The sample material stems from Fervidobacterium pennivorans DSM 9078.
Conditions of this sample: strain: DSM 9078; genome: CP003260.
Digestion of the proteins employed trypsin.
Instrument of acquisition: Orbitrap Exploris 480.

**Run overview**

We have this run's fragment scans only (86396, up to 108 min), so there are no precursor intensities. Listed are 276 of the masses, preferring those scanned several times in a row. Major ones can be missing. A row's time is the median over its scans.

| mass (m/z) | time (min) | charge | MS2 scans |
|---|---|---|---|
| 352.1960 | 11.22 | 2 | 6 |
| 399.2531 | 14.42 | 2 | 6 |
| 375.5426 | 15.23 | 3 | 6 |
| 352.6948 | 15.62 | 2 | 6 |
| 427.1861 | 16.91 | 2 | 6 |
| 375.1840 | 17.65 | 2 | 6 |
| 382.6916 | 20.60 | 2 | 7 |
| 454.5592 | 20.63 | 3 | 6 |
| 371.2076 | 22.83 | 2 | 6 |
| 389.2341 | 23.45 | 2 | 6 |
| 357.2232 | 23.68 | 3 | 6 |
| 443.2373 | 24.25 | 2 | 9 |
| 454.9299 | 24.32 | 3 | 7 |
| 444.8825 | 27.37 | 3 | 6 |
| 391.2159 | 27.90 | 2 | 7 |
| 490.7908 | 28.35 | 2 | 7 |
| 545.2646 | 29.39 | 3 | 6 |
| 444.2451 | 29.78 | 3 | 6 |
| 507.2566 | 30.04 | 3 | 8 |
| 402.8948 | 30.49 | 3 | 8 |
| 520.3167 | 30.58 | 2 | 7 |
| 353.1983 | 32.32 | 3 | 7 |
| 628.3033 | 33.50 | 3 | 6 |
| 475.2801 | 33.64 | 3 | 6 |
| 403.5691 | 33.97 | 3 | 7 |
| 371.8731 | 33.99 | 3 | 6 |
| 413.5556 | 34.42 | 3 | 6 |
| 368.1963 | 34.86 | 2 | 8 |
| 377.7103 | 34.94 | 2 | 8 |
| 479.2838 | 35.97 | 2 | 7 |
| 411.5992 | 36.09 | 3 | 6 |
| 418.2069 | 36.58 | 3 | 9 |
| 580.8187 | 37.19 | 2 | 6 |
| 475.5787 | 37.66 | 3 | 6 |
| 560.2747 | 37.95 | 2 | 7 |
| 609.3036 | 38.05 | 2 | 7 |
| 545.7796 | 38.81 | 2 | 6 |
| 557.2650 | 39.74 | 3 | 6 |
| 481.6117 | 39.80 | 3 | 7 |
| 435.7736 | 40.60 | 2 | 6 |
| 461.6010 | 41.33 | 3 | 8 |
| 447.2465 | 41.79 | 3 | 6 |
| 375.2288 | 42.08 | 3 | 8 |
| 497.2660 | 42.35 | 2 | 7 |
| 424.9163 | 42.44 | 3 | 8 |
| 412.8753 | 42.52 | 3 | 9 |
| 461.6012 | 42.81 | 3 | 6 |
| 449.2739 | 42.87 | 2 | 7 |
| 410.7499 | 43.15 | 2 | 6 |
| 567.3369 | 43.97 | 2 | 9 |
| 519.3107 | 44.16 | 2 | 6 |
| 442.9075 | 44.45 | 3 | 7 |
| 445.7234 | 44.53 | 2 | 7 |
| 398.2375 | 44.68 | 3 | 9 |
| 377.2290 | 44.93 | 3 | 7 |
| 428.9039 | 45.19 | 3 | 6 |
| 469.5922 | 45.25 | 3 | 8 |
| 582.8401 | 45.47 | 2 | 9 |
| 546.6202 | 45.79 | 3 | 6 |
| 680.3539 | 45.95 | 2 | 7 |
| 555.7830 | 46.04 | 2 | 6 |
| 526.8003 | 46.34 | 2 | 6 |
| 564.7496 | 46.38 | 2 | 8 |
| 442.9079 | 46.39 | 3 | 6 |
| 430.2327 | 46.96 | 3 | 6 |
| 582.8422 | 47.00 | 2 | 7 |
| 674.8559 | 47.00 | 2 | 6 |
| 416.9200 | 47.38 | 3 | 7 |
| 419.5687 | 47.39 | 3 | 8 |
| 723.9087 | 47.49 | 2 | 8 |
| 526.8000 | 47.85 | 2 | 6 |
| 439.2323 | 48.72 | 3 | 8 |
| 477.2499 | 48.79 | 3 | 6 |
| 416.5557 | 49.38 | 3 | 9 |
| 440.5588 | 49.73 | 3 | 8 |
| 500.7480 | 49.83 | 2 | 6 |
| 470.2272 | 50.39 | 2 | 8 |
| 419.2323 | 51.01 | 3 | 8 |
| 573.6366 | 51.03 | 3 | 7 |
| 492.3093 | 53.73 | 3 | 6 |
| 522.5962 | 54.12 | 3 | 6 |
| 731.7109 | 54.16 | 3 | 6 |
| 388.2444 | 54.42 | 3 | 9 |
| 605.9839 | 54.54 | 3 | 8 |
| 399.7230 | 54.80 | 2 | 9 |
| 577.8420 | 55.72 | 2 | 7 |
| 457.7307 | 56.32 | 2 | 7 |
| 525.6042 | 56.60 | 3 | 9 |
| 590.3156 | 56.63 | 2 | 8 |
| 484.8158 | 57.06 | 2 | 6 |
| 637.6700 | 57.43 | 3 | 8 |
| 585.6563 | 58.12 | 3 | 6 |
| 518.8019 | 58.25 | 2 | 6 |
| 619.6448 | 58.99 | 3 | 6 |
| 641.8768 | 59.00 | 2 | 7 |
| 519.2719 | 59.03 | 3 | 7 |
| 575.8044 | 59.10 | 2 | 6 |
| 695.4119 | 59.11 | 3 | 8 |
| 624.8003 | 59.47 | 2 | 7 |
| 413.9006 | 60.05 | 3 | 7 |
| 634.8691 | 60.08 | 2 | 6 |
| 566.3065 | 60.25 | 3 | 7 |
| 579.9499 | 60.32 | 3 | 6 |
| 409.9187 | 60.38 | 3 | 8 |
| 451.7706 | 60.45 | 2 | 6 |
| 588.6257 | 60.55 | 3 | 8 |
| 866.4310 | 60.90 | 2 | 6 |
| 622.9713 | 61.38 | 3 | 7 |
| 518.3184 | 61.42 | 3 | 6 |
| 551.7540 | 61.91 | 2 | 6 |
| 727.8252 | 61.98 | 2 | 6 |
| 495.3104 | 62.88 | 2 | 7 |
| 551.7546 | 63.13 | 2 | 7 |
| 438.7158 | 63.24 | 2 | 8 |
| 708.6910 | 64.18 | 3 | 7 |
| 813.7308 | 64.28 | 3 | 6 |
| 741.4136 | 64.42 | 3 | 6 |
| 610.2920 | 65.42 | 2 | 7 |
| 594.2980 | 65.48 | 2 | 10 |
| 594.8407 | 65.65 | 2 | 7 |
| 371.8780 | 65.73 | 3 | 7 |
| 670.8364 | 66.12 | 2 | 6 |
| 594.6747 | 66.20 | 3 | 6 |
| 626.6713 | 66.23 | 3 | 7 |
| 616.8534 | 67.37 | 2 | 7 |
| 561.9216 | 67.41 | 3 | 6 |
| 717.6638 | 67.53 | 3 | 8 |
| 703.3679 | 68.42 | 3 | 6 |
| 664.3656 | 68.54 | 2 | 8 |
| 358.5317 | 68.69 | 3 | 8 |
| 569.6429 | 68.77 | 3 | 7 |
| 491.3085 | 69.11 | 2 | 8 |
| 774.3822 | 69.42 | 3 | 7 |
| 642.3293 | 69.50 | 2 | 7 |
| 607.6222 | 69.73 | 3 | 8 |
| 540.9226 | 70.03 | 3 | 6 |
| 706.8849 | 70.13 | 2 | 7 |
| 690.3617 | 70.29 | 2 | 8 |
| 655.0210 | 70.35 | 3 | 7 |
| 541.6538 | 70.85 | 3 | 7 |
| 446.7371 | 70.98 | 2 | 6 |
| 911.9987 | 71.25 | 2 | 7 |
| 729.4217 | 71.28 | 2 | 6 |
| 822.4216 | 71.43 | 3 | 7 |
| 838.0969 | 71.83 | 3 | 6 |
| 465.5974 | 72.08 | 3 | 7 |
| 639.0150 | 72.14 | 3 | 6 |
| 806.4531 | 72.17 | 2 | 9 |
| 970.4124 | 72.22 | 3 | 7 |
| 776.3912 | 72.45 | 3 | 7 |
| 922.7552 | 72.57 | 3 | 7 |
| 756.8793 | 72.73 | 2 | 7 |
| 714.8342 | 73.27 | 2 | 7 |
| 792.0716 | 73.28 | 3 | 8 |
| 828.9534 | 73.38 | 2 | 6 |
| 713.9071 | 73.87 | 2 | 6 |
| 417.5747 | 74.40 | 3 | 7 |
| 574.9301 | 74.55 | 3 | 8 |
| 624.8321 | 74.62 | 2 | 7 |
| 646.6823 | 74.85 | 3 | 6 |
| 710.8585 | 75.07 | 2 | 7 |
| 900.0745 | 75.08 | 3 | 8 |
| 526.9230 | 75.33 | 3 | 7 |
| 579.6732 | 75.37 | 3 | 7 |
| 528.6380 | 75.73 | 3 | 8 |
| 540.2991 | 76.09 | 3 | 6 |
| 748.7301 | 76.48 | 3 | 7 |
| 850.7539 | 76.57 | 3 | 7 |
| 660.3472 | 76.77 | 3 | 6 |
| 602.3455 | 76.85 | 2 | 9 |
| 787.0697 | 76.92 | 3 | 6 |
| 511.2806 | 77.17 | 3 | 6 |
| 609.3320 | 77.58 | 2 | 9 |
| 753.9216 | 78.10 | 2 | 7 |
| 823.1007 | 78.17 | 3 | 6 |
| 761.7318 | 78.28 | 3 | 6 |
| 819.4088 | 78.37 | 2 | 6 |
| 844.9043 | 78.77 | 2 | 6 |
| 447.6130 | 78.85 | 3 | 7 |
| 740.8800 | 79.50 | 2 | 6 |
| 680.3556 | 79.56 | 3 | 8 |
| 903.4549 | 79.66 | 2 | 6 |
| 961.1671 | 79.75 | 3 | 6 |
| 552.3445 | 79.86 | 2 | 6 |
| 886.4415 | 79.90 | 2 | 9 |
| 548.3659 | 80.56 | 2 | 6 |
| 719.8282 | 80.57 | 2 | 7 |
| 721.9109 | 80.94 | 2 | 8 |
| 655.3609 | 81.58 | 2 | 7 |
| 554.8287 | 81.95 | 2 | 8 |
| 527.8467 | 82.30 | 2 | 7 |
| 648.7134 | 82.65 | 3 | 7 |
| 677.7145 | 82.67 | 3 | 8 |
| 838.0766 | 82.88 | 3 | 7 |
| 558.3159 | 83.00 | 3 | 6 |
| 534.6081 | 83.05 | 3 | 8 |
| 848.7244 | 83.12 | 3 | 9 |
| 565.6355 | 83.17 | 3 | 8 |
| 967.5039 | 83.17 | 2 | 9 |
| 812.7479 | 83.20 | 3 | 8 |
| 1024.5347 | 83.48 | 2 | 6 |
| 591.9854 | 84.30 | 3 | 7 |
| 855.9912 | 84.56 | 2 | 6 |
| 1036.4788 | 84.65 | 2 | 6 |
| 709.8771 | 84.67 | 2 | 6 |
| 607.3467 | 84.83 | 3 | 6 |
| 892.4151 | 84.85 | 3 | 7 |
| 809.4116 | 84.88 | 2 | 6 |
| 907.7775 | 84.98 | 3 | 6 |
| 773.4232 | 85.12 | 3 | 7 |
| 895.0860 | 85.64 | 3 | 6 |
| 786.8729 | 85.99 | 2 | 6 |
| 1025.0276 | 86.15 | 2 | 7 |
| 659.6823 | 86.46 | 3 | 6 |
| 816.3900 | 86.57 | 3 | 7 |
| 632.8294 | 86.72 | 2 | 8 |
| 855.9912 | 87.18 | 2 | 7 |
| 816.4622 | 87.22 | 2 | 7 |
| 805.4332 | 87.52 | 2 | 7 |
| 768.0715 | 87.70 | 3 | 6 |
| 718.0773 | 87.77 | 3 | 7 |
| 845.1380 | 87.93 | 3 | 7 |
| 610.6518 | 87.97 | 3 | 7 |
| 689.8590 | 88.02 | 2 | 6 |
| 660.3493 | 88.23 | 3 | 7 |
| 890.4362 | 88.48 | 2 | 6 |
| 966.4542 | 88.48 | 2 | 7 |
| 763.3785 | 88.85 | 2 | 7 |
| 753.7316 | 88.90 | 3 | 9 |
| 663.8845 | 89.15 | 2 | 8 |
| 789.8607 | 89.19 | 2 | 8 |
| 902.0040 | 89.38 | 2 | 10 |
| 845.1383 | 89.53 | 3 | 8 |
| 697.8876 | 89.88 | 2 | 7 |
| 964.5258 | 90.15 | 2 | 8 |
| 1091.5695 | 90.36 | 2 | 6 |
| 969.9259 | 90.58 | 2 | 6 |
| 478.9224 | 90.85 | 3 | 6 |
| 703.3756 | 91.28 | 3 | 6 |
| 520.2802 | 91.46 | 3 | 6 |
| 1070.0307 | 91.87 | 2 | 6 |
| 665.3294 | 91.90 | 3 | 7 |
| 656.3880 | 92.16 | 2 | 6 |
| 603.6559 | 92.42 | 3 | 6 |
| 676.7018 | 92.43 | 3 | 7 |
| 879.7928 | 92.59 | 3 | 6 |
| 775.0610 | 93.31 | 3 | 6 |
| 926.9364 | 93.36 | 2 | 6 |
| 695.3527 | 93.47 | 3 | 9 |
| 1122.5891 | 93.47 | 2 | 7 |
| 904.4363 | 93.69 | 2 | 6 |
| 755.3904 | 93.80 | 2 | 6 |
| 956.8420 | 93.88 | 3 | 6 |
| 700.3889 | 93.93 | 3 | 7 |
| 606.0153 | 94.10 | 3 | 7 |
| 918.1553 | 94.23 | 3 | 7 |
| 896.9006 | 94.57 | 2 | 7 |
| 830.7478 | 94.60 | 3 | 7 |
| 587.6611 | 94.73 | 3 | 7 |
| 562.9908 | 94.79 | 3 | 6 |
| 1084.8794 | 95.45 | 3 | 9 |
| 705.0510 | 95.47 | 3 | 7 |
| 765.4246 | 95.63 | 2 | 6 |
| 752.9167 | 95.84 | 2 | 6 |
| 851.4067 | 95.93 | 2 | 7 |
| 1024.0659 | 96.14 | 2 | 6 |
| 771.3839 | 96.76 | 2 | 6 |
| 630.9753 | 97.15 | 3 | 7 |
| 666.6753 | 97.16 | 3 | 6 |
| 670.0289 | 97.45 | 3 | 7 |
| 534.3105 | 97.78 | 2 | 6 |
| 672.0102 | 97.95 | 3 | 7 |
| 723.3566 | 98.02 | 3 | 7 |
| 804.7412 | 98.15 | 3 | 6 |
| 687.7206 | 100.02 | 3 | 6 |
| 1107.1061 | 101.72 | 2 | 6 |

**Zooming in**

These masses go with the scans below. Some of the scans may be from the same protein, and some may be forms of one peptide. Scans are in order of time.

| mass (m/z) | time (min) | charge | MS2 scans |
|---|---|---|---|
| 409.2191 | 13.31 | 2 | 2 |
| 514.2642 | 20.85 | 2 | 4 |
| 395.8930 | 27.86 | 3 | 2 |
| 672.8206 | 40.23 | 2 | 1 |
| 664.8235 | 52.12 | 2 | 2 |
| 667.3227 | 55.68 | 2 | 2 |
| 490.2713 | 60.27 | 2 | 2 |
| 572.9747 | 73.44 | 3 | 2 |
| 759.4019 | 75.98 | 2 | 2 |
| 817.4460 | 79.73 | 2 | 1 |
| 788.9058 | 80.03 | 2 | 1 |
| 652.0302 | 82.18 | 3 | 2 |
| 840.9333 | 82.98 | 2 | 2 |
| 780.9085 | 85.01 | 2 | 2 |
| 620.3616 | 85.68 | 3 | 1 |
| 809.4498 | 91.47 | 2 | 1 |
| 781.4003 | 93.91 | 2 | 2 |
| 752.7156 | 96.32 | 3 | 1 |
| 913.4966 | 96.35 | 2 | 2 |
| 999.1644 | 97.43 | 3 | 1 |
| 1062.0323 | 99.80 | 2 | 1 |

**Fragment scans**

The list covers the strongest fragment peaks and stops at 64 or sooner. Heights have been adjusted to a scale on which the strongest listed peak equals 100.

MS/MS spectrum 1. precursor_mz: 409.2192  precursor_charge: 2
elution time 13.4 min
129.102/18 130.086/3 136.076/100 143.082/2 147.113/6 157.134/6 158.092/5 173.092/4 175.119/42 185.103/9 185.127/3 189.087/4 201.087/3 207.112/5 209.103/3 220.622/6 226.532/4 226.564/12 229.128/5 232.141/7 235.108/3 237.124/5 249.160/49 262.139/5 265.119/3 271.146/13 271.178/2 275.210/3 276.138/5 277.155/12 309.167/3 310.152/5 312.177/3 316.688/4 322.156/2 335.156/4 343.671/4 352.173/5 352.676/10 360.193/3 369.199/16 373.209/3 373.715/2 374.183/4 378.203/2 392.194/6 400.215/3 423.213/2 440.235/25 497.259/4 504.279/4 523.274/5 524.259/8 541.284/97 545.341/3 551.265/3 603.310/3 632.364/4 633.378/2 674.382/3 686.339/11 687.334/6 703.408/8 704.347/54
Rank 1: IYTAHGR (confidence 99%)
Interpreted peaks:
136.076	imm Y
158.092	y1-NH3
173.092	internal TA
175.119	y1
209.103	internal AH
220.622	y4 2+
232.141	y2
237.124	internal YT-CO
249.160	a2
262.139	y5-H2O 2+
265.119	internal YT
271.146	y5 2+
277.155	b2
310.152	internal TAH
343.671	y6-H2O 2+
352.173	y3-NH3
352.676	y6 2+
360.193	b3-H2O
369.199	y3
378.203	b3
400.215	p-H2O 2+
423.213	y4-NH3
440.235	y4
523.274	y5-H2O
524.259	y5-NH3
541.284	y5
686.339	y6-H2O
704.347	y6

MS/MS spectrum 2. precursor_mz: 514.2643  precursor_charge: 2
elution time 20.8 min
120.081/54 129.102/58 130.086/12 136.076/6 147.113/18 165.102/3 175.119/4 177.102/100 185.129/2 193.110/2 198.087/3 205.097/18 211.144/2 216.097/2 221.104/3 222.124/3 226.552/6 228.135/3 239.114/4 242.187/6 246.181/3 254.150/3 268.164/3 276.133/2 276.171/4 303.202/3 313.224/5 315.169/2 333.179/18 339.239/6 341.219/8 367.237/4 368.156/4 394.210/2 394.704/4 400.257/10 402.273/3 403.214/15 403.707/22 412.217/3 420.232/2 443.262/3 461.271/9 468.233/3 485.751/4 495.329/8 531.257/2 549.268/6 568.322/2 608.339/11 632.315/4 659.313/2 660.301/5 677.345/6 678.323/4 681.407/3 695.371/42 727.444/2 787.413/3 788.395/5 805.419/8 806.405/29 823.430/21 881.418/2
Rank 1: GFQSFKGEK (confidence 99%)
Interpreted peaks:
120.081	imm F
129.102	y1-H2O
130.086	y1-NH3
147.113	y1
177.102	a2
198.087	internal QS-H2O
205.097	b2
216.097	internal QS
276.133	internal FQ
276.171	internal FK
315.169	y3-H2O
333.179	y3
403.214	y7-H2O 2+
403.707	y7-NH3 2+
412.217	y7 2+
443.262	y4-H2O
461.271	y4
485.751	y8 2+
608.339	y5
677.345	b6-H2O
678.323	b6-NH3
695.371	y6
805.419	y7-H2O
806.405	y7-NH3
823.430	y7
881.418	b8

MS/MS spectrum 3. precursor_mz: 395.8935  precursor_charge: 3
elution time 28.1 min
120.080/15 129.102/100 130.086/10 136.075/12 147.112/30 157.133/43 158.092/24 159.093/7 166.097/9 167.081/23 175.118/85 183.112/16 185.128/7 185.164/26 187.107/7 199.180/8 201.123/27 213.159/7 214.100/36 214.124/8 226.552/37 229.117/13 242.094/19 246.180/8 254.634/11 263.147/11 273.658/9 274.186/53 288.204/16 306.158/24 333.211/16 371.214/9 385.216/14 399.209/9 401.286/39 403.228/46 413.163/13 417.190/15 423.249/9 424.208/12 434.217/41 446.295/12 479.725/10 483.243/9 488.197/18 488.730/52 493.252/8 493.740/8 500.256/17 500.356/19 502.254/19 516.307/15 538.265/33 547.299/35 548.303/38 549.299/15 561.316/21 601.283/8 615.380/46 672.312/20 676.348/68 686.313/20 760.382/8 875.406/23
Rank 1: GRGQTADVLLR (confidence 99%)
Interpreted peaks:
158.092	y1-NH3
159.093	y1-NH3 isotope
175.118	y1
288.204	y2
371.214	a4
399.209	b4
401.286	y3
500.256	b5
500.356	y4
615.380	y5
686.313	b7

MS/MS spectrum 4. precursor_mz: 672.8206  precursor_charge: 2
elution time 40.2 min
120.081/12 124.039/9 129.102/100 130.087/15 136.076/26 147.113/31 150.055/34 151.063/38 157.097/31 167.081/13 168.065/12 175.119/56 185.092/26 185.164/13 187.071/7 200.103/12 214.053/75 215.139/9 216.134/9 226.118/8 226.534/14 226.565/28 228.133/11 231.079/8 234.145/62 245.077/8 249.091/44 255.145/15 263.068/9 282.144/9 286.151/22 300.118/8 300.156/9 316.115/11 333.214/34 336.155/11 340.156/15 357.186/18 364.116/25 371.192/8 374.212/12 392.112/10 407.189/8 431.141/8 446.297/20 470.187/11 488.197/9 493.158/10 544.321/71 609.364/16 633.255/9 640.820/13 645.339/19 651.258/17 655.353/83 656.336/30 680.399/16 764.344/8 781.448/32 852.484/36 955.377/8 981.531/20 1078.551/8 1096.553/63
Rank 1: TM[+15.9949]DEATAYIVSK (confidence 99%)
Interpreted peaks:
129.102	y1-H2O
130.087	y1-NH3
136.076	imm Y
147.113	y1
185.092	b2-CH4SO
216.134	y2-H2O
231.079	b2-H2O
234.145	y2
249.091	b2
300.118	b3-CH4SO
316.115	internal DEA
333.214	y3
336.155	internal TAY
364.116	b3
392.112	internal M[+15.9949]DE
446.297	y4
493.158	b4
609.364	y5
640.820	p-CH4SO 2+
680.399	y6
781.448	y7
852.484	y8
981.531	y9
1078.551	y10-H2O
1096.553	y10

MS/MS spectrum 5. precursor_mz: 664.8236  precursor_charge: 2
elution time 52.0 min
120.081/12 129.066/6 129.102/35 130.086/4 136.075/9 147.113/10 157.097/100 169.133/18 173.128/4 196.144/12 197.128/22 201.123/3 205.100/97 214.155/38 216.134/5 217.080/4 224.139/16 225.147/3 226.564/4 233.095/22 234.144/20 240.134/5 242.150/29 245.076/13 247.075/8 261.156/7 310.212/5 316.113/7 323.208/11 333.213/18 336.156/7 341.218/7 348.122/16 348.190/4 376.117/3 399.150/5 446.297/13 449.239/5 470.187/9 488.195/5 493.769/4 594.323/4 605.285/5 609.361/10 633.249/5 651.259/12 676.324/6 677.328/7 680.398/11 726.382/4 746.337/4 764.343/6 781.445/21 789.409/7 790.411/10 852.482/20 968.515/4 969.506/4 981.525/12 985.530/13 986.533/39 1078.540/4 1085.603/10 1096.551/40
Against scan 4, the neutral mass is about 15.99 Da lighter. Recurring here: scan 4's y3, y4, y5, y6, y7, y8, y9 and y10. Shifted by that mass: scan 4's b2 to 233.095, b3 to 348.122.
Rank 1: TMDEATAYIVSK (confidence 99%)
Interpreted peaks:
129.102	y1-H2O
130.086	y1-NH3
136.075	imm Y
147.113	y1
205.100	a2
216.134	y2-H2O
233.095	b2
234.144	y2
316.113	internal DEA
333.213	y3
336.156	internal TAY
348.122	b3
348.190	internal AYI
376.117	internal MDE
446.297	y4
449.239	internal TAYI
609.361	y5
680.398	y6
781.445	y7
852.482	y8
981.525	y9
1078.540	y10-H2O
1096.551	y10

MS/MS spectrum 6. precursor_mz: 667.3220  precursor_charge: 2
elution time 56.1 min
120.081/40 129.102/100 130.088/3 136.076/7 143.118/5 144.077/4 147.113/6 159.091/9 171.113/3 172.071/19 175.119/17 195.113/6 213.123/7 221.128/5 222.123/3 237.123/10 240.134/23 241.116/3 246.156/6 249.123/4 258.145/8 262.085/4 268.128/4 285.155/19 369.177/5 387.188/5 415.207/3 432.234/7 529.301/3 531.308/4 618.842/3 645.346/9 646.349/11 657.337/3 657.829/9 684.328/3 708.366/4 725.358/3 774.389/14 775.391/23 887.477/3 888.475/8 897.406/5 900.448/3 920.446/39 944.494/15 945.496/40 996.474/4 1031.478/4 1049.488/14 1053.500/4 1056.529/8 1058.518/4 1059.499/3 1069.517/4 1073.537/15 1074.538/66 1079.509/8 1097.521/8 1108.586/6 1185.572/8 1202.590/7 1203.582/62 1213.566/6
Rank 1: NGLEPDRDVTFA (confidence 99%)
Interpreted peaks:
120.081	imm F
144.077	a2
172.071	b2
237.123	y2
268.128	b3-NH3
285.155	b3
684.328	internal PDRDVT
708.366	y6
897.406	b8
920.446	y8
996.474	b9
1031.478	y9-H2O
1049.488	y9
1079.509	b10-H2O
1097.521	b10

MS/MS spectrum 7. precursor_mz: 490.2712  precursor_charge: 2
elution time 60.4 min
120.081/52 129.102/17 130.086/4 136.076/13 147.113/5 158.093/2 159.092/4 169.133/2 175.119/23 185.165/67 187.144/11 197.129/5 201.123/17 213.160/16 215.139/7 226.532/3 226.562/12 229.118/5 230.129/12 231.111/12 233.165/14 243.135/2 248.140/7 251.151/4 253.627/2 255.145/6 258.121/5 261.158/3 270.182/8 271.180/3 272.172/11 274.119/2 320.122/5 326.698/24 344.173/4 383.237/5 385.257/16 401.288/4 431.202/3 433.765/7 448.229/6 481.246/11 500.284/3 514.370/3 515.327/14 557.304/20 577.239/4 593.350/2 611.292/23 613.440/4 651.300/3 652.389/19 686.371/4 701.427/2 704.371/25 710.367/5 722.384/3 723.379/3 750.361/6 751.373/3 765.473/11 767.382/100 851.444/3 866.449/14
Rank 1: LVGVYSWR (confidence 99%)
Interpreted peaks:
136.076	imm Y
158.093	y1-NH3
159.092	imm W
175.119	y1
185.165	a2
213.160	b2
270.182	b3
274.119	internal SW
344.173	y2-NH3
431.202	y3-NH3
448.229	y3
611.292	y4
710.367	y5
750.361	y6-NH3
767.382	y6
866.449	y7
Probably mixed in: QFFGDIPR [z=2] - y2 272.172, y3 385.257, y4 500.284, y5 557.304, y6 704.371, y7 851.444

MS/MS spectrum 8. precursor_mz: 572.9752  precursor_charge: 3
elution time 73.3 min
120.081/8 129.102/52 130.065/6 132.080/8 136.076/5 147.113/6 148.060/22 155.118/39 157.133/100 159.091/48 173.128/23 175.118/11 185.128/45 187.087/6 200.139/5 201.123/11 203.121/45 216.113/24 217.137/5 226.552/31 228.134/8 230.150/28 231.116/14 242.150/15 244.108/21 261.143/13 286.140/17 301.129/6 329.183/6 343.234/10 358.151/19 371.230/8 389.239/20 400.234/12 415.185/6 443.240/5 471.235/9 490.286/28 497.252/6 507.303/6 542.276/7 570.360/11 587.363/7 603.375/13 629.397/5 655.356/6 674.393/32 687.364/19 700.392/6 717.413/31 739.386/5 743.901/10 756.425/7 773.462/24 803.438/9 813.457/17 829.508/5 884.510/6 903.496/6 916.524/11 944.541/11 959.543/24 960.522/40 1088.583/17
Rank 1: VMLGDIEWVSGQVKR (confidence 99%)
Interpreted peaks:
159.091	imm W
175.118	y1
203.121	a2
231.116	b2
286.140	internal LGD
329.183	y6-NH3 2+
587.363	y5
674.393	y6
687.364	y12 2+
743.901	y13 2+
756.425	y7-NH3
773.462	y7
959.543	y8
1088.583	y9

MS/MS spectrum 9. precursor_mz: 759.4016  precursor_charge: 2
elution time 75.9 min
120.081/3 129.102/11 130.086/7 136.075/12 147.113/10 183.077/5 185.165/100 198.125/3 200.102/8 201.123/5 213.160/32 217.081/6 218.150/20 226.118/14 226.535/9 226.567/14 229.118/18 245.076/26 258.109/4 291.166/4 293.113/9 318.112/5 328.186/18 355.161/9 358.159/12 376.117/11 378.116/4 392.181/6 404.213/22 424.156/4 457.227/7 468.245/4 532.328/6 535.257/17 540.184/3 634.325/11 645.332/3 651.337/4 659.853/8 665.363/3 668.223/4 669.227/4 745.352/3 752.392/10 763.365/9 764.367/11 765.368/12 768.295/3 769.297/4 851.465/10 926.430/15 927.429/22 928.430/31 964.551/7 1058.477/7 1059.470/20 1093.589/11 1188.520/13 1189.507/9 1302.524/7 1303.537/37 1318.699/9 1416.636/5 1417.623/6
Rank 1: AQPQEIVSLFNSGK (confidence 99%)
Interpreted peaks:
120.081	imm F
129.102	y1-H2O
130.086	y1-NH3
147.113	y1
183.077	b2-NH3
200.102	b2
291.166	y3
651.337	y12-NH3 2+
659.853	y12 2+
665.363	y6
752.392	y7
851.465	y8
964.551	y9
1093.589	y10
1318.699	y12

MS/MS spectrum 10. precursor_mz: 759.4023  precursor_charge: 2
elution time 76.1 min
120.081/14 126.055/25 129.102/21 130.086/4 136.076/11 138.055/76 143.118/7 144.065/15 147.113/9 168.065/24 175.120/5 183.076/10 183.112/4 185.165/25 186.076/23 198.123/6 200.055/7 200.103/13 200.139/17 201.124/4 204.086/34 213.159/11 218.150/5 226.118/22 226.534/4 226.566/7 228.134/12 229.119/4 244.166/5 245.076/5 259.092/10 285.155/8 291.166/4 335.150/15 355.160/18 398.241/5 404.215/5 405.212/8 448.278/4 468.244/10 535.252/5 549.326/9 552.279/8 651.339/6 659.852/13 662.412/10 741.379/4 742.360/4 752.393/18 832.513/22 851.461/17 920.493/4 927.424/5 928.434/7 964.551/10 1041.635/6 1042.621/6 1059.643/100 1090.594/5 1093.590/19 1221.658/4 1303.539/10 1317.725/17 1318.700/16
The same precursor as scan 9 and at about the same time. Shared peaks include that scan's y1, y3, y7, y8, y9, y10, y12 and y12 2+.
Rank 1: AQPQEIVSLFNSGK (confidence 99%)
Interpreted peaks:
120.081	imm F
129.102	y1-H2O
130.086	y1-NH3
147.113	y1
183.076	b2-NH3
200.103	b2
291.166	y3
355.160	internal PQE
405.212	y4
468.244	internal PQEI
535.252	y5-NH3
552.279	y5
651.339	y12-NH3 2+
659.852	y12 2+
752.393	y7
851.461	y8
964.551	y9
1093.590	y10
1221.658	y11
1318.700	y12

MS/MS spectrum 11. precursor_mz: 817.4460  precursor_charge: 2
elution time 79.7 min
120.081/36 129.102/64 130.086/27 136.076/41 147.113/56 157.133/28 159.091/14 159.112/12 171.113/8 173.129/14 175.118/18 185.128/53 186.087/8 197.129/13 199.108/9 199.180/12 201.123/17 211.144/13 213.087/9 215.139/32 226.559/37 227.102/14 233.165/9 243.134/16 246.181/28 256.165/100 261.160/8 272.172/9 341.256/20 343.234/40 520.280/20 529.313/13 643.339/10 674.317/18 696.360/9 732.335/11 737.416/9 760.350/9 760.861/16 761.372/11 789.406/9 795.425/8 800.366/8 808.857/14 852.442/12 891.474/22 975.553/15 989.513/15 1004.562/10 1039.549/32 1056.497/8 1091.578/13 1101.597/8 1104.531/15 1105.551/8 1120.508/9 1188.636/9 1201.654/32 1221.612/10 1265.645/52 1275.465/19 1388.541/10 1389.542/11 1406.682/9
Rank 1: IAAIPEPFVTM[+15.9949]TLSK (confidence 99%)
Interpreted peaks:
120.081	imm F
129.102	y1-H2O
130.086	y1-NH3
147.113	y1
157.133	a2
185.128	b2
256.165	b3
520.280	y9 2+
696.360	y6
795.425	y7
975.553	y9-CH4SO
1039.549	y9
1265.645	y11

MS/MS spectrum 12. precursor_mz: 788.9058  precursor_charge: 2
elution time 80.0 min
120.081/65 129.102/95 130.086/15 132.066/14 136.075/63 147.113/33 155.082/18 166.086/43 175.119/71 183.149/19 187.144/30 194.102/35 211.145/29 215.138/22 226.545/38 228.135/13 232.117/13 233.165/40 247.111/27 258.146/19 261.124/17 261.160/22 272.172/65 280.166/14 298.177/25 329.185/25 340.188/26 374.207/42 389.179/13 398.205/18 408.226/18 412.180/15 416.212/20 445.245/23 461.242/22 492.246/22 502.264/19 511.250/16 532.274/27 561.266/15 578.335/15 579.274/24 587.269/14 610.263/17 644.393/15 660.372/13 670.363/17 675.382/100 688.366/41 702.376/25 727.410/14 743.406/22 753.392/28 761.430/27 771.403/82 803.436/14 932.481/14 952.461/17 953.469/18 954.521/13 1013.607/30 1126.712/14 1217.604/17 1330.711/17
Rank 1: VM[+15.9949]LGDIEWVSGQVK (confidence 90%)
Interpreted peaks:
129.102	y1-H2O
130.086	y1-NH3
147.113	y1
247.111	b2
803.436	y7
932.481	y8
1217.604	y11
1330.711	y12

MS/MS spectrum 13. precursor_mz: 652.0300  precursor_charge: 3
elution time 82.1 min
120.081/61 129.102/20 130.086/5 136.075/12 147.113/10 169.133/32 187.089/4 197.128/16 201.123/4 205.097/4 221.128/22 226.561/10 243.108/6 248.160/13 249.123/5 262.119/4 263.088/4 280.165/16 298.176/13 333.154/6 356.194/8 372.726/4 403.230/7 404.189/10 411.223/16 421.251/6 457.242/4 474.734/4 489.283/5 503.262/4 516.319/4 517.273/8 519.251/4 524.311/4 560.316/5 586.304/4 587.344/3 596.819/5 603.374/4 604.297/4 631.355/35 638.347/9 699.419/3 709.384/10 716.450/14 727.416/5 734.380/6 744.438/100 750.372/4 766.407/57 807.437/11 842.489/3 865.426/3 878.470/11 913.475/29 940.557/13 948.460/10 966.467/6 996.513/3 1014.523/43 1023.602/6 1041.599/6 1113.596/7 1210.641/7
Rank 1: KVNFAALPVTFGANLYTK (confidence 99%)
Interpreted peaks:
120.081	imm F
129.102	y1-H2O
130.086	y1-NH3
136.075	imm Y
147.113	y1
169.133	internal PV-CO
197.128	internal PV
201.123	internal VT
205.097	internal FG
221.128	internal TF-CO
243.108	internal GAN
248.160	y2
249.123	internal TF
262.119	internal NF
280.165	internal PVT-H2O
298.176	internal PVT
333.154	internal NFA
356.194	internal GANL
372.726	b7 2+
403.230	internal FAAL
404.189	internal NFAA
411.223	y3
421.251	b8 2+
457.242	y8 2+
489.283	b4
524.311	y4
560.316	b5
596.819	y11-H2O 2+
631.355	b6
638.347	y5
709.384	y6
727.416	b7-NH3
744.438	b7
766.407	y7
913.475	y8
940.557	b9
996.513	y9-H2O
1014.523	y9
1023.602	b10-H2O
1041.599	b10
1113.596	y10
1210.641	y11

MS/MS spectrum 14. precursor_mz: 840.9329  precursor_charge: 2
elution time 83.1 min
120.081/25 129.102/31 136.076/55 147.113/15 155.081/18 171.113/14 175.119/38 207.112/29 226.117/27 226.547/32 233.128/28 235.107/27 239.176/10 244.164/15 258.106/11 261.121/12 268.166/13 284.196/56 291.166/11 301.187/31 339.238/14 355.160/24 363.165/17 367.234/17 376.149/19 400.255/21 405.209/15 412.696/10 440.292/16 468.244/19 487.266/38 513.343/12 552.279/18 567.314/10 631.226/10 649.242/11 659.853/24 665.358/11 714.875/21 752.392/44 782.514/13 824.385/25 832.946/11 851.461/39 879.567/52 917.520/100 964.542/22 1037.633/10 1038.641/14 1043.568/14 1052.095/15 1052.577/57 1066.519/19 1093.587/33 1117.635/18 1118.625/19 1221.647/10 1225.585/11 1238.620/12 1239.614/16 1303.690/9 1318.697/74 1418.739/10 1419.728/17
Compared with scan 10, this peptide measures about 163.06 Da heavier. Recurring here: that scan's y5, y7, y8, y9, y10, y11, y12 and y12 2+. Moved by the same mass: scan 10's b2 to 363.165 (b3 here).
Rank 1: YAQPQEIVSLFNSGK (confidence 99%)
Interpreted peaks:
120.081	imm F
129.102	y1-H2O
136.076	imm Y
147.113	y1
207.112	a2
235.107	b2
291.166	y3
355.160	internal PQE
363.165	b3
405.209	y4
468.244	internal PQEI
552.279	y5
567.314	internal PQEIV
659.853	y12 2+
665.358	y6
714.875	y13-H2O 2+
752.392	y7
851.461	y8
964.542	y9
1093.587	y10
1221.647	y11
1318.697	y12

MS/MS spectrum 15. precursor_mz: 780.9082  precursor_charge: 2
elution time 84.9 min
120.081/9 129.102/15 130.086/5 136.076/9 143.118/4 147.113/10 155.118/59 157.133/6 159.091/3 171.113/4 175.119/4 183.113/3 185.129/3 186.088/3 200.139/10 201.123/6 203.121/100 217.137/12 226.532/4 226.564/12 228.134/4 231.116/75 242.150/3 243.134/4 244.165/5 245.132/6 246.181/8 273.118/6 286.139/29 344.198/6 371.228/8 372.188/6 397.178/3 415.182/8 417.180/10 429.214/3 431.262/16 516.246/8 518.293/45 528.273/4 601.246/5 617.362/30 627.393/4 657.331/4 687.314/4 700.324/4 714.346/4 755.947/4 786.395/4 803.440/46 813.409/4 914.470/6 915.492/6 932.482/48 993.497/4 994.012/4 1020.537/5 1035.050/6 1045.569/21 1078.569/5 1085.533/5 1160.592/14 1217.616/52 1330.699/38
Against scan 12, this peptide measures about 16.00 Da lighter. The peaks in common include that scan's y1, y7, y8, y11 and y12. Shifted by that mass: scan 12's b2 to 231.116.
Rank 1: VMLGDIEWVSGQVK (confidence 99%)
Interpreted peaks:
129.102	y1-H2O
130.086	y1-NH3
143.118	internal LG-CO
147.113	y1
159.091	imm W
171.113	internal LG
186.088	internal GQ
200.139	internal QV-CO
203.121	a2
217.137	internal ML-CO
228.134	internal QV
231.116	b2
243.134	internal IE
245.132	internal ML
246.181	y2
273.118	internal SGQ
286.139	internal LGD
344.198	b3
372.188	internal VSGQ
415.182	internal GDIE
417.180	internal MLGD
429.214	internal IEW
431.262	y4
516.246	b5
518.293	y5
617.362	y6
803.440	y7
914.470	y8-H2O
932.482	y8
1045.569	y9
1160.592	y10
1217.616	y11
1330.699	y12

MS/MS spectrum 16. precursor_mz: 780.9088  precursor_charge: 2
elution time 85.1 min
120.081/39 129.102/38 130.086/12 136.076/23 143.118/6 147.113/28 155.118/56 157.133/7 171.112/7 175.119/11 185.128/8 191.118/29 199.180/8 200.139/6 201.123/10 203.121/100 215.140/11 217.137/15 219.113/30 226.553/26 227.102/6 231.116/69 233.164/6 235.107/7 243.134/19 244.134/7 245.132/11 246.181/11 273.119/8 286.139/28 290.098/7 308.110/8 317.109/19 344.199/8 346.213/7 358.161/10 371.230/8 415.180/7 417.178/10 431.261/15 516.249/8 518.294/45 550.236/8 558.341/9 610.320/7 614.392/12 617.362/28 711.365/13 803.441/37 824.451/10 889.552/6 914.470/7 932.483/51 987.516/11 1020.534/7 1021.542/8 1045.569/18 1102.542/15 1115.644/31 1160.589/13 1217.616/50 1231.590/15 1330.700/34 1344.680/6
Same precursor as scan 15 and at about the same time. The peaks in common include that scan's y5, y6, y7, y8, y9, y10, y11 and y12.
Rank 1: VMLGDIEWVSGQVK (confidence 99%)
Interpreted peaks:
129.102	y1-H2O
130.086	y1-NH3
143.118	internal LG-CO
147.113	y1
171.112	internal LG
203.121	a2
215.140	internal IE-CO
217.137	internal ML-CO
231.116	b2
243.134	internal IE
245.132	internal ML
246.181	y2
273.119	internal SGQ
286.139	internal LGD
344.199	b3
358.161	internal DIE
415.180	internal GDIE
417.178	internal MLGD
431.261	y4
516.249	b5
518.294	y5
617.362	y6
803.441	y7
914.470	y8-H2O
932.483	y8
1045.569	y9
1160.589	y10
1217.616	y11
1330.700	y12
Probably mixed in: AFLEDYLTTYAQK [z=2] - b2 219.113, y5 610.320, y6 711.365, y7 824.451, y8 987.516, y9 1102.542, y10 1231.590

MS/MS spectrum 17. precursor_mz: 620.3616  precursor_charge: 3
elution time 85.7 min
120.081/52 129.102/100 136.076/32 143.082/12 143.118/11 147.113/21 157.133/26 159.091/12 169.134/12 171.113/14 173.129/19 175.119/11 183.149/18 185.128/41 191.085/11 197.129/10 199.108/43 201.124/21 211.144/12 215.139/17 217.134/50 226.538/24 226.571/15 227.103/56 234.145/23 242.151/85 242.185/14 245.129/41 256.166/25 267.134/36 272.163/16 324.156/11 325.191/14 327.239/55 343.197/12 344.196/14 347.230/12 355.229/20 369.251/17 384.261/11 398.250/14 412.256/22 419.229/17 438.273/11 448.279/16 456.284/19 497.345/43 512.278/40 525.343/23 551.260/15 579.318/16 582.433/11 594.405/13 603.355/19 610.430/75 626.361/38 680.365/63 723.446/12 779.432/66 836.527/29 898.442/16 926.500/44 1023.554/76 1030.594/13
Rank 1: IKIAAIPEPFVTMTLSK (confidence 99%)
Interpreted peaks:
120.081	imm F
129.102	y1-H2O
147.113	y1
169.134	b3-H2O 2+
234.145	y2
242.185	b2
256.166	internal IAA
324.156	internal PEP
344.196	internal PFV
347.230	y3
369.251	internal IAAI
384.261	internal KIAA
448.279	y4
497.345	b5
512.278	y9 2+
579.318	y5
582.433	a6
610.430	b6
680.365	y6
779.432	y7
836.527	b8
926.500	y8
1023.554	y9

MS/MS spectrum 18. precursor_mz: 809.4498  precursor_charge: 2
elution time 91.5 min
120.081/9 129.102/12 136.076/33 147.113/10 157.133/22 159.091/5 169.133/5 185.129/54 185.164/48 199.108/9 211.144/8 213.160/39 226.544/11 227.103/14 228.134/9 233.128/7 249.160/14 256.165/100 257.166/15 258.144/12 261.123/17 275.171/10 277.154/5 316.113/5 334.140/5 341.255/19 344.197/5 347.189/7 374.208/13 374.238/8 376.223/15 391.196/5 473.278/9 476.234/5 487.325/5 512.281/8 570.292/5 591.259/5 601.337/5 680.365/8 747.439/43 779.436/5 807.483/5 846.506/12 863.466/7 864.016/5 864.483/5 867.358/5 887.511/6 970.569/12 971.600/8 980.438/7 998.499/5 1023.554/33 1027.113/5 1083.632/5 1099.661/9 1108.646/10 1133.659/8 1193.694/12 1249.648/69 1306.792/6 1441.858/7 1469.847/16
Compared with scan 11, this peptide measures about 15.99 Da lighter. The peaks in common include scan 11's b2, b3 and y1. Moved by the same mass, divided by the ion's charge: scan 11's y6 to 680.365, y7 to 779.436, y9 to 1023.554, y9 2+ to 512.281, y11 to 1249.648.
Rank 1: IAAIPEPFVTMTLSK (confidence 99%)
Interpreted peaks:
120.081	imm F
129.102	y1-H2O
147.113	y1
157.133	a2
185.129	b2
256.165	b3
344.197	internal PFV
512.281	y9 2+
570.292	internal PEPFV
680.365	y6
779.436	y7
1023.554	y9
1249.648	y11
Probably mixed in: IVYINVIRQPVSSIVPYIVQK [z=3] - b2 213.160, y2 275.171, y3 374.238, b3 376.223, y4 487.325, y6 747.439, y7 846.506, b8 971.600, b9 1099.661, y10 1133.659, b13 1469.847

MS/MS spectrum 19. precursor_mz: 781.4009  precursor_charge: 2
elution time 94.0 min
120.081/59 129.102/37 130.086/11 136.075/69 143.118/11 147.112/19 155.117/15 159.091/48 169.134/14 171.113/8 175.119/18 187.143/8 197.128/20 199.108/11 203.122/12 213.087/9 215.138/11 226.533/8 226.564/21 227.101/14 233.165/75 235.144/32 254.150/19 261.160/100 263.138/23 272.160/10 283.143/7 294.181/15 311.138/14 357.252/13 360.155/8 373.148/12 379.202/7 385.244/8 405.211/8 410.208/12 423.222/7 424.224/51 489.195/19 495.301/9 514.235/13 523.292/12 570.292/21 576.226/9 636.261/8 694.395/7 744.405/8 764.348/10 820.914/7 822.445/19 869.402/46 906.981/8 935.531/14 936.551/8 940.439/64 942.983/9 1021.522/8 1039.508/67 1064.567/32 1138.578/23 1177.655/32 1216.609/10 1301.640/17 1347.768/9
Rank 1: LFYVVASPDFEFK (confidence 99%)
Interpreted peaks:
120.081	imm F
129.102	y1-H2O
130.086	y1-NH3
136.075	imm Y
143.118	internal VA-CO
147.112	y1
171.113	internal VA
213.087	internal PD
233.165	a2
235.144	internal YV-CO
261.160	b2
263.138	internal YV
283.143	internal FY-CO
294.181	y2
311.138	internal FY
360.155	internal PDF
405.211	y3-H2O
410.208	internal FYV
423.222	y3
424.224	b3
489.195	internal PDFE
523.292	b4
570.292	y4
636.261	internal PDFEF
869.402	y7
940.439	y8
1039.508	y9
1138.578	y10
1301.640	y11
Probably mixed in: LTGIIEIQFGTTIR [z=2] - y1 175.119, b2 215.138, b3 272.160, b4 385.244, y7 822.445, y8 935.531, y9 1064.567, y10 1177.655, y12 1347.768

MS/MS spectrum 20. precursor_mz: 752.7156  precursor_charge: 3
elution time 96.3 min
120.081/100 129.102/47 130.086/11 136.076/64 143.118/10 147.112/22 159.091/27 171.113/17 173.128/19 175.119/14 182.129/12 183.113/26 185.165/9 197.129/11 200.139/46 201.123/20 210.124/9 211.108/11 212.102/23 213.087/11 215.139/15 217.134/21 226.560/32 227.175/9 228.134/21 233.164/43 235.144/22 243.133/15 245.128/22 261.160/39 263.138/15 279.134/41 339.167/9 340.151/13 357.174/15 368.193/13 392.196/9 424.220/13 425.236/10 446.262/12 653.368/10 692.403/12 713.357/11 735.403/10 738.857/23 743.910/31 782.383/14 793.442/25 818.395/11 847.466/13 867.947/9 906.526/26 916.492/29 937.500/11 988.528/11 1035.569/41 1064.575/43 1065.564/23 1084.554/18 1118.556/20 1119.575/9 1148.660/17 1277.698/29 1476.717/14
Compared with scan 19, the neutral mass is about 694.34 Da heavier. Recurring here: that scan's b2, b3 and y1. Shifted by that mass: scan 19's y2 to 988.528 (y8 here).
Rank 1: LFYVVASPDFEFKGFQSFK (confidence 90%)
Interpreted peaks:
120.081	imm F
129.102	y1-H2O
130.086	y1-NH3
136.076	imm Y
147.112	y1
233.164	a2
261.160	b2
424.220	b3
713.357	y6
738.857	y12 2+
782.383	y13 2+
988.528	y8
1476.717	y12

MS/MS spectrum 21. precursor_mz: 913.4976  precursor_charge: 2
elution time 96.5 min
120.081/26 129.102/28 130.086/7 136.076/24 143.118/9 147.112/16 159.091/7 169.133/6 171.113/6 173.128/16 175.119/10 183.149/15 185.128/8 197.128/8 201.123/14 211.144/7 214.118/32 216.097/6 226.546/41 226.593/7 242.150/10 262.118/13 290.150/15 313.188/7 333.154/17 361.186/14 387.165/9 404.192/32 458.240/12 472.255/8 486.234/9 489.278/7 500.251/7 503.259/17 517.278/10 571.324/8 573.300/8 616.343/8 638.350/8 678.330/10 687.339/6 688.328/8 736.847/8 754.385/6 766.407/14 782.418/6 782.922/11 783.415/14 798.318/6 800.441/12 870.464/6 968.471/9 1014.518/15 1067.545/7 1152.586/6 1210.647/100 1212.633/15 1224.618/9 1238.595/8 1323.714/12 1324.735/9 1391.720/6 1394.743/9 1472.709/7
Against scan 13, this peptide measures about 128.09 Da lighter. Shared peaks include scan 13's y1, y5, y7, y9 and y11. Moved by the same mass: that scan's b4 to 361.186 (b3 here), b6 to 503.259 (b5 here), b7 to 616.343 (b6 here).
Rank 1: VNFAALPVTFGANLYTK (confidence 99%)
Interpreted peaks:
120.081	imm F
129.102	y1-H2O
130.086	y1-NH3
136.076	imm Y
147.112	y1
214.118	b2
290.150	internal FAA
333.154	internal NFA
361.186	b3
404.192	internal NFAA
486.234	b5-NH3
503.259	b5
573.300	internal PVTFGA
616.343	b6
638.350	y5
766.407	y7
1014.518	y9
1210.647	y11
1323.714	y12

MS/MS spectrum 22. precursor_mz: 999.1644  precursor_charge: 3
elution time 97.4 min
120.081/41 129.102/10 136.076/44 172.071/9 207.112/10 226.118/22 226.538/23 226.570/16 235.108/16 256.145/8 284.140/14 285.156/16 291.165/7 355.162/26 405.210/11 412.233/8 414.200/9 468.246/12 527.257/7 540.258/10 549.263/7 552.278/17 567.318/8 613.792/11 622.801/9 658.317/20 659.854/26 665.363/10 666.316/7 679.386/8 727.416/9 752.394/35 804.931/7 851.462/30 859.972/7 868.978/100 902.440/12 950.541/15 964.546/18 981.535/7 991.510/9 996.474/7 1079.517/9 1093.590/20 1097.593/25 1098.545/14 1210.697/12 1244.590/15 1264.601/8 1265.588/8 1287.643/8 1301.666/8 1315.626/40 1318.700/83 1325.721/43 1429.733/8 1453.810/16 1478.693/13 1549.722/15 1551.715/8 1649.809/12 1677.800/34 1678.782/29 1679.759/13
Relative to scan 14, the neutral mass is about 1314.62 Da heavier. Recurring here: that scan's y5, y6, y7, y8, y9, y10, y12 and y12 2+. Moved by the same mass: that scan's b2 to 1549.722 (b14 here), b3 to 1677.800 (b15 here).
Rank 1: NGLEPDRDVTFAYAQPQEIVSLFNSGK (confidence 99%)
Interpreted peaks:
120.081	imm F
129.102	y1-H2O
136.076	imm Y
172.071	b2
207.112	internal AY-CO
226.118	internal QP
235.108	internal AY
285.156	b3
291.165	y3
355.162	internal PQE
405.210	y4
414.200	b4
468.246	internal PQEI
540.258	b10-H2O 2+
549.263	b10 2+
552.278	y5
567.318	internal PQEIV
613.792	b11-H2O 2+
622.801	b11 2+
658.317	b12 2+
659.854	y12 2+
665.363	y6
752.394	y7
851.462	y8
964.546	y9
991.510	y18-H2O 2+
996.474	b9
1079.517	b10-H2O
1093.590	y10
1098.545	y20-H2O 2+
1244.590	b11
1301.666	y12-NH3
1315.626	b12
1318.700	y12
1429.733	y13-NH3
1478.693	b13
1549.722	b14
1677.800	b15

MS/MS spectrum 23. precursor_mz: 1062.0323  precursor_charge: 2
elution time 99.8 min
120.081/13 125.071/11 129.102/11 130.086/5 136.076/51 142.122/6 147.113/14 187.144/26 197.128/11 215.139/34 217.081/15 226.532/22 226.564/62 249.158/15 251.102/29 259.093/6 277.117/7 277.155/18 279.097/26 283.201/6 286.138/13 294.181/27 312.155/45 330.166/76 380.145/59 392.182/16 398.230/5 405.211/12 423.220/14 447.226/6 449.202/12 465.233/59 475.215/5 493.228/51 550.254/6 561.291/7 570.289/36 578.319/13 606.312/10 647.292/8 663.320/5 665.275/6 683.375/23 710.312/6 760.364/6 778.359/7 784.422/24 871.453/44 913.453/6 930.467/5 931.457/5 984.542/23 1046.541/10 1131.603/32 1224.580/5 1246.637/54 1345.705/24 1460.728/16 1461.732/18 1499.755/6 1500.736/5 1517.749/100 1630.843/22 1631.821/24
Rank 1: ITDYLGDVDFLSTLFEFK (confidence 99%)
Interpreted peaks:
120.081	imm F
129.102	y1-H2O
130.086	y1-NH3
136.076	imm Y
147.113	y1
187.144	a2
197.128	b2-H2O
215.139	b2
217.081	internal TD
251.102	internal DY-CO
277.117	internal FE
277.155	y2-NH3
279.097	internal DY
286.138	internal LGD
294.181	y2
312.155	b3-H2O
330.166	b3
380.145	internal TDY
392.182	internal DYL
405.211	y3-H2O
423.220	y3
449.202	internal DYLG
465.233	a4
475.215	b4-H2O
493.228	b4
570.289	y4
578.319	a5
606.312	b5
683.375	y5
778.359	b7
784.422	y6
871.453	y7
984.542	y8
1131.603	y9
1246.637	y10
1345.705	y11
1460.728	y12
1461.732	y12 isotope
1500.736	y13-NH3
1517.749	y13
1630.843	y14

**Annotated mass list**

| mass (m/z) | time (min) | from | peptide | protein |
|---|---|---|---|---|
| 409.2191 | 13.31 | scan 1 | IYTAHGR | ABC-type nitrate/sulfonate/bicarbonate transport system, periplasmic component (H9UA81) |
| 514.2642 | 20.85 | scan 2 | GFQSFKGEK | ABC-type nitrate/sulfonate/bicarbonate transport system, periplasmic component (H9UA81) |
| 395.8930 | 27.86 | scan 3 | GRGQTADVLLR | ABC-type nitrate/sulfonate/bicarbonate transport system, periplasmic component (H9UA81) |
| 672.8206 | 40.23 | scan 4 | TM[+15.9949]DEATAYIVSK | ABC-type nitrate/sulfonate/bicarbonate transport system, periplasmic component (H9UA81) |
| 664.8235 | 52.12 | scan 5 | TMDEATAYIVSK | ABC-type nitrate/sulfonate/bicarbonate transport system, periplasmic component (H9UA81) |
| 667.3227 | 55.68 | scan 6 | NGLEPDRDVTFA | ABC-type nitrate/sulfonate/bicarbonate transport system, periplasmic component (H9UA81) |
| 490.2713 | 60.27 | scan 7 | LVGVYSWR | ABC-type nitrate/sulfonate/bicarbonate transport system, periplasmic component (H9UA81) |
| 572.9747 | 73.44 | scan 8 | VMLGDIEWVSGQVKR | Dehydrogenase (H9UA95) |
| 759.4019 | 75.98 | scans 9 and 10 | AQPQEIVSLFNSGK | ABC-type nitrate/sulfonate/bicarbonate transport system, periplasmic component (H9UA81) |
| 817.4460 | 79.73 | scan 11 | IAAIPEPFVTM[+15.9949]TLSK | ABC-type nitrate/sulfonate/bicarbonate transport system, periplasmic component (H9UA81) |
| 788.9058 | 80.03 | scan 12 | VM[+15.9949]LGDIEWVSGQVK | Dehydrogenase (H9UA95) |
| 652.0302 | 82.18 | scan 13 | KVNFAALPVTFGANLYTK | ABC-type nitrate/sulfonate/bicarbonate transport system, periplasmic component (H9UA81) |
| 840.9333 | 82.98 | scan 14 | YAQPQEIVSLFNSGK | ABC-type nitrate/sulfonate/bicarbonate transport system, periplasmic component (H9UA81) |
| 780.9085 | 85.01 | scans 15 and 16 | VMLGDIEWVSGQVK | Dehydrogenase (H9UA95) |
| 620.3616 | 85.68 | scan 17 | IKIAAIPEPFVTMTLSK | ABC-type nitrate/sulfonate/bicarbonate transport system, periplasmic component (H9UA81) |
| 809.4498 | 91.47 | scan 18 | IAAIPEPFVTMTLSK | ABC-type nitrate/sulfonate/bicarbonate transport system, periplasmic component (H9UA81) |
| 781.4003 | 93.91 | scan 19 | LFYVVASPDFEFK | ABC-type nitrate/sulfonate/bicarbonate transport system, periplasmic component (H9UA81) |
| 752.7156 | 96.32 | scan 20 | LFYVVASPDFEFKGFQSFK | ABC-type nitrate/sulfonate/bicarbonate transport system, periplasmic component (H9UA81) |
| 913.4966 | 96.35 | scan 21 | VNFAALPVTFGANLYTK | ABC-type nitrate/sulfonate/bicarbonate transport system, periplasmic component (H9UA81) |
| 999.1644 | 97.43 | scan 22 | NGLEPDRDVTFAYAQPQEIVSLFNSGK | ABC-type nitrate/sulfonate/bicarbonate transport system, periplasmic component (H9UA81) |
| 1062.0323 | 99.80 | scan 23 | ITDYLGDVDFLSTLFEFK | Dehydrogenase (H9UA95) |

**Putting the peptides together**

- Scans 1, 2, 3, 4, 5, 6, 7, 9, 10, 11, 13, 14, 17, 18, 19, 20, 21 and 22: 15 peptides of ABC-type nitrate/sulfonate/bicarbonate transport system, periplasmic component (Ferpe_0283, H9UA81). These scans cover residues 59-88, 94-139 and 145-188 of its 312 residues.
- Scans 8, 12, 15, 16 and 23: 3 peptides of Dehydrogenase (Ferpe_0297, H9UA95). These scans cover residues 199-231 of its 336 residues.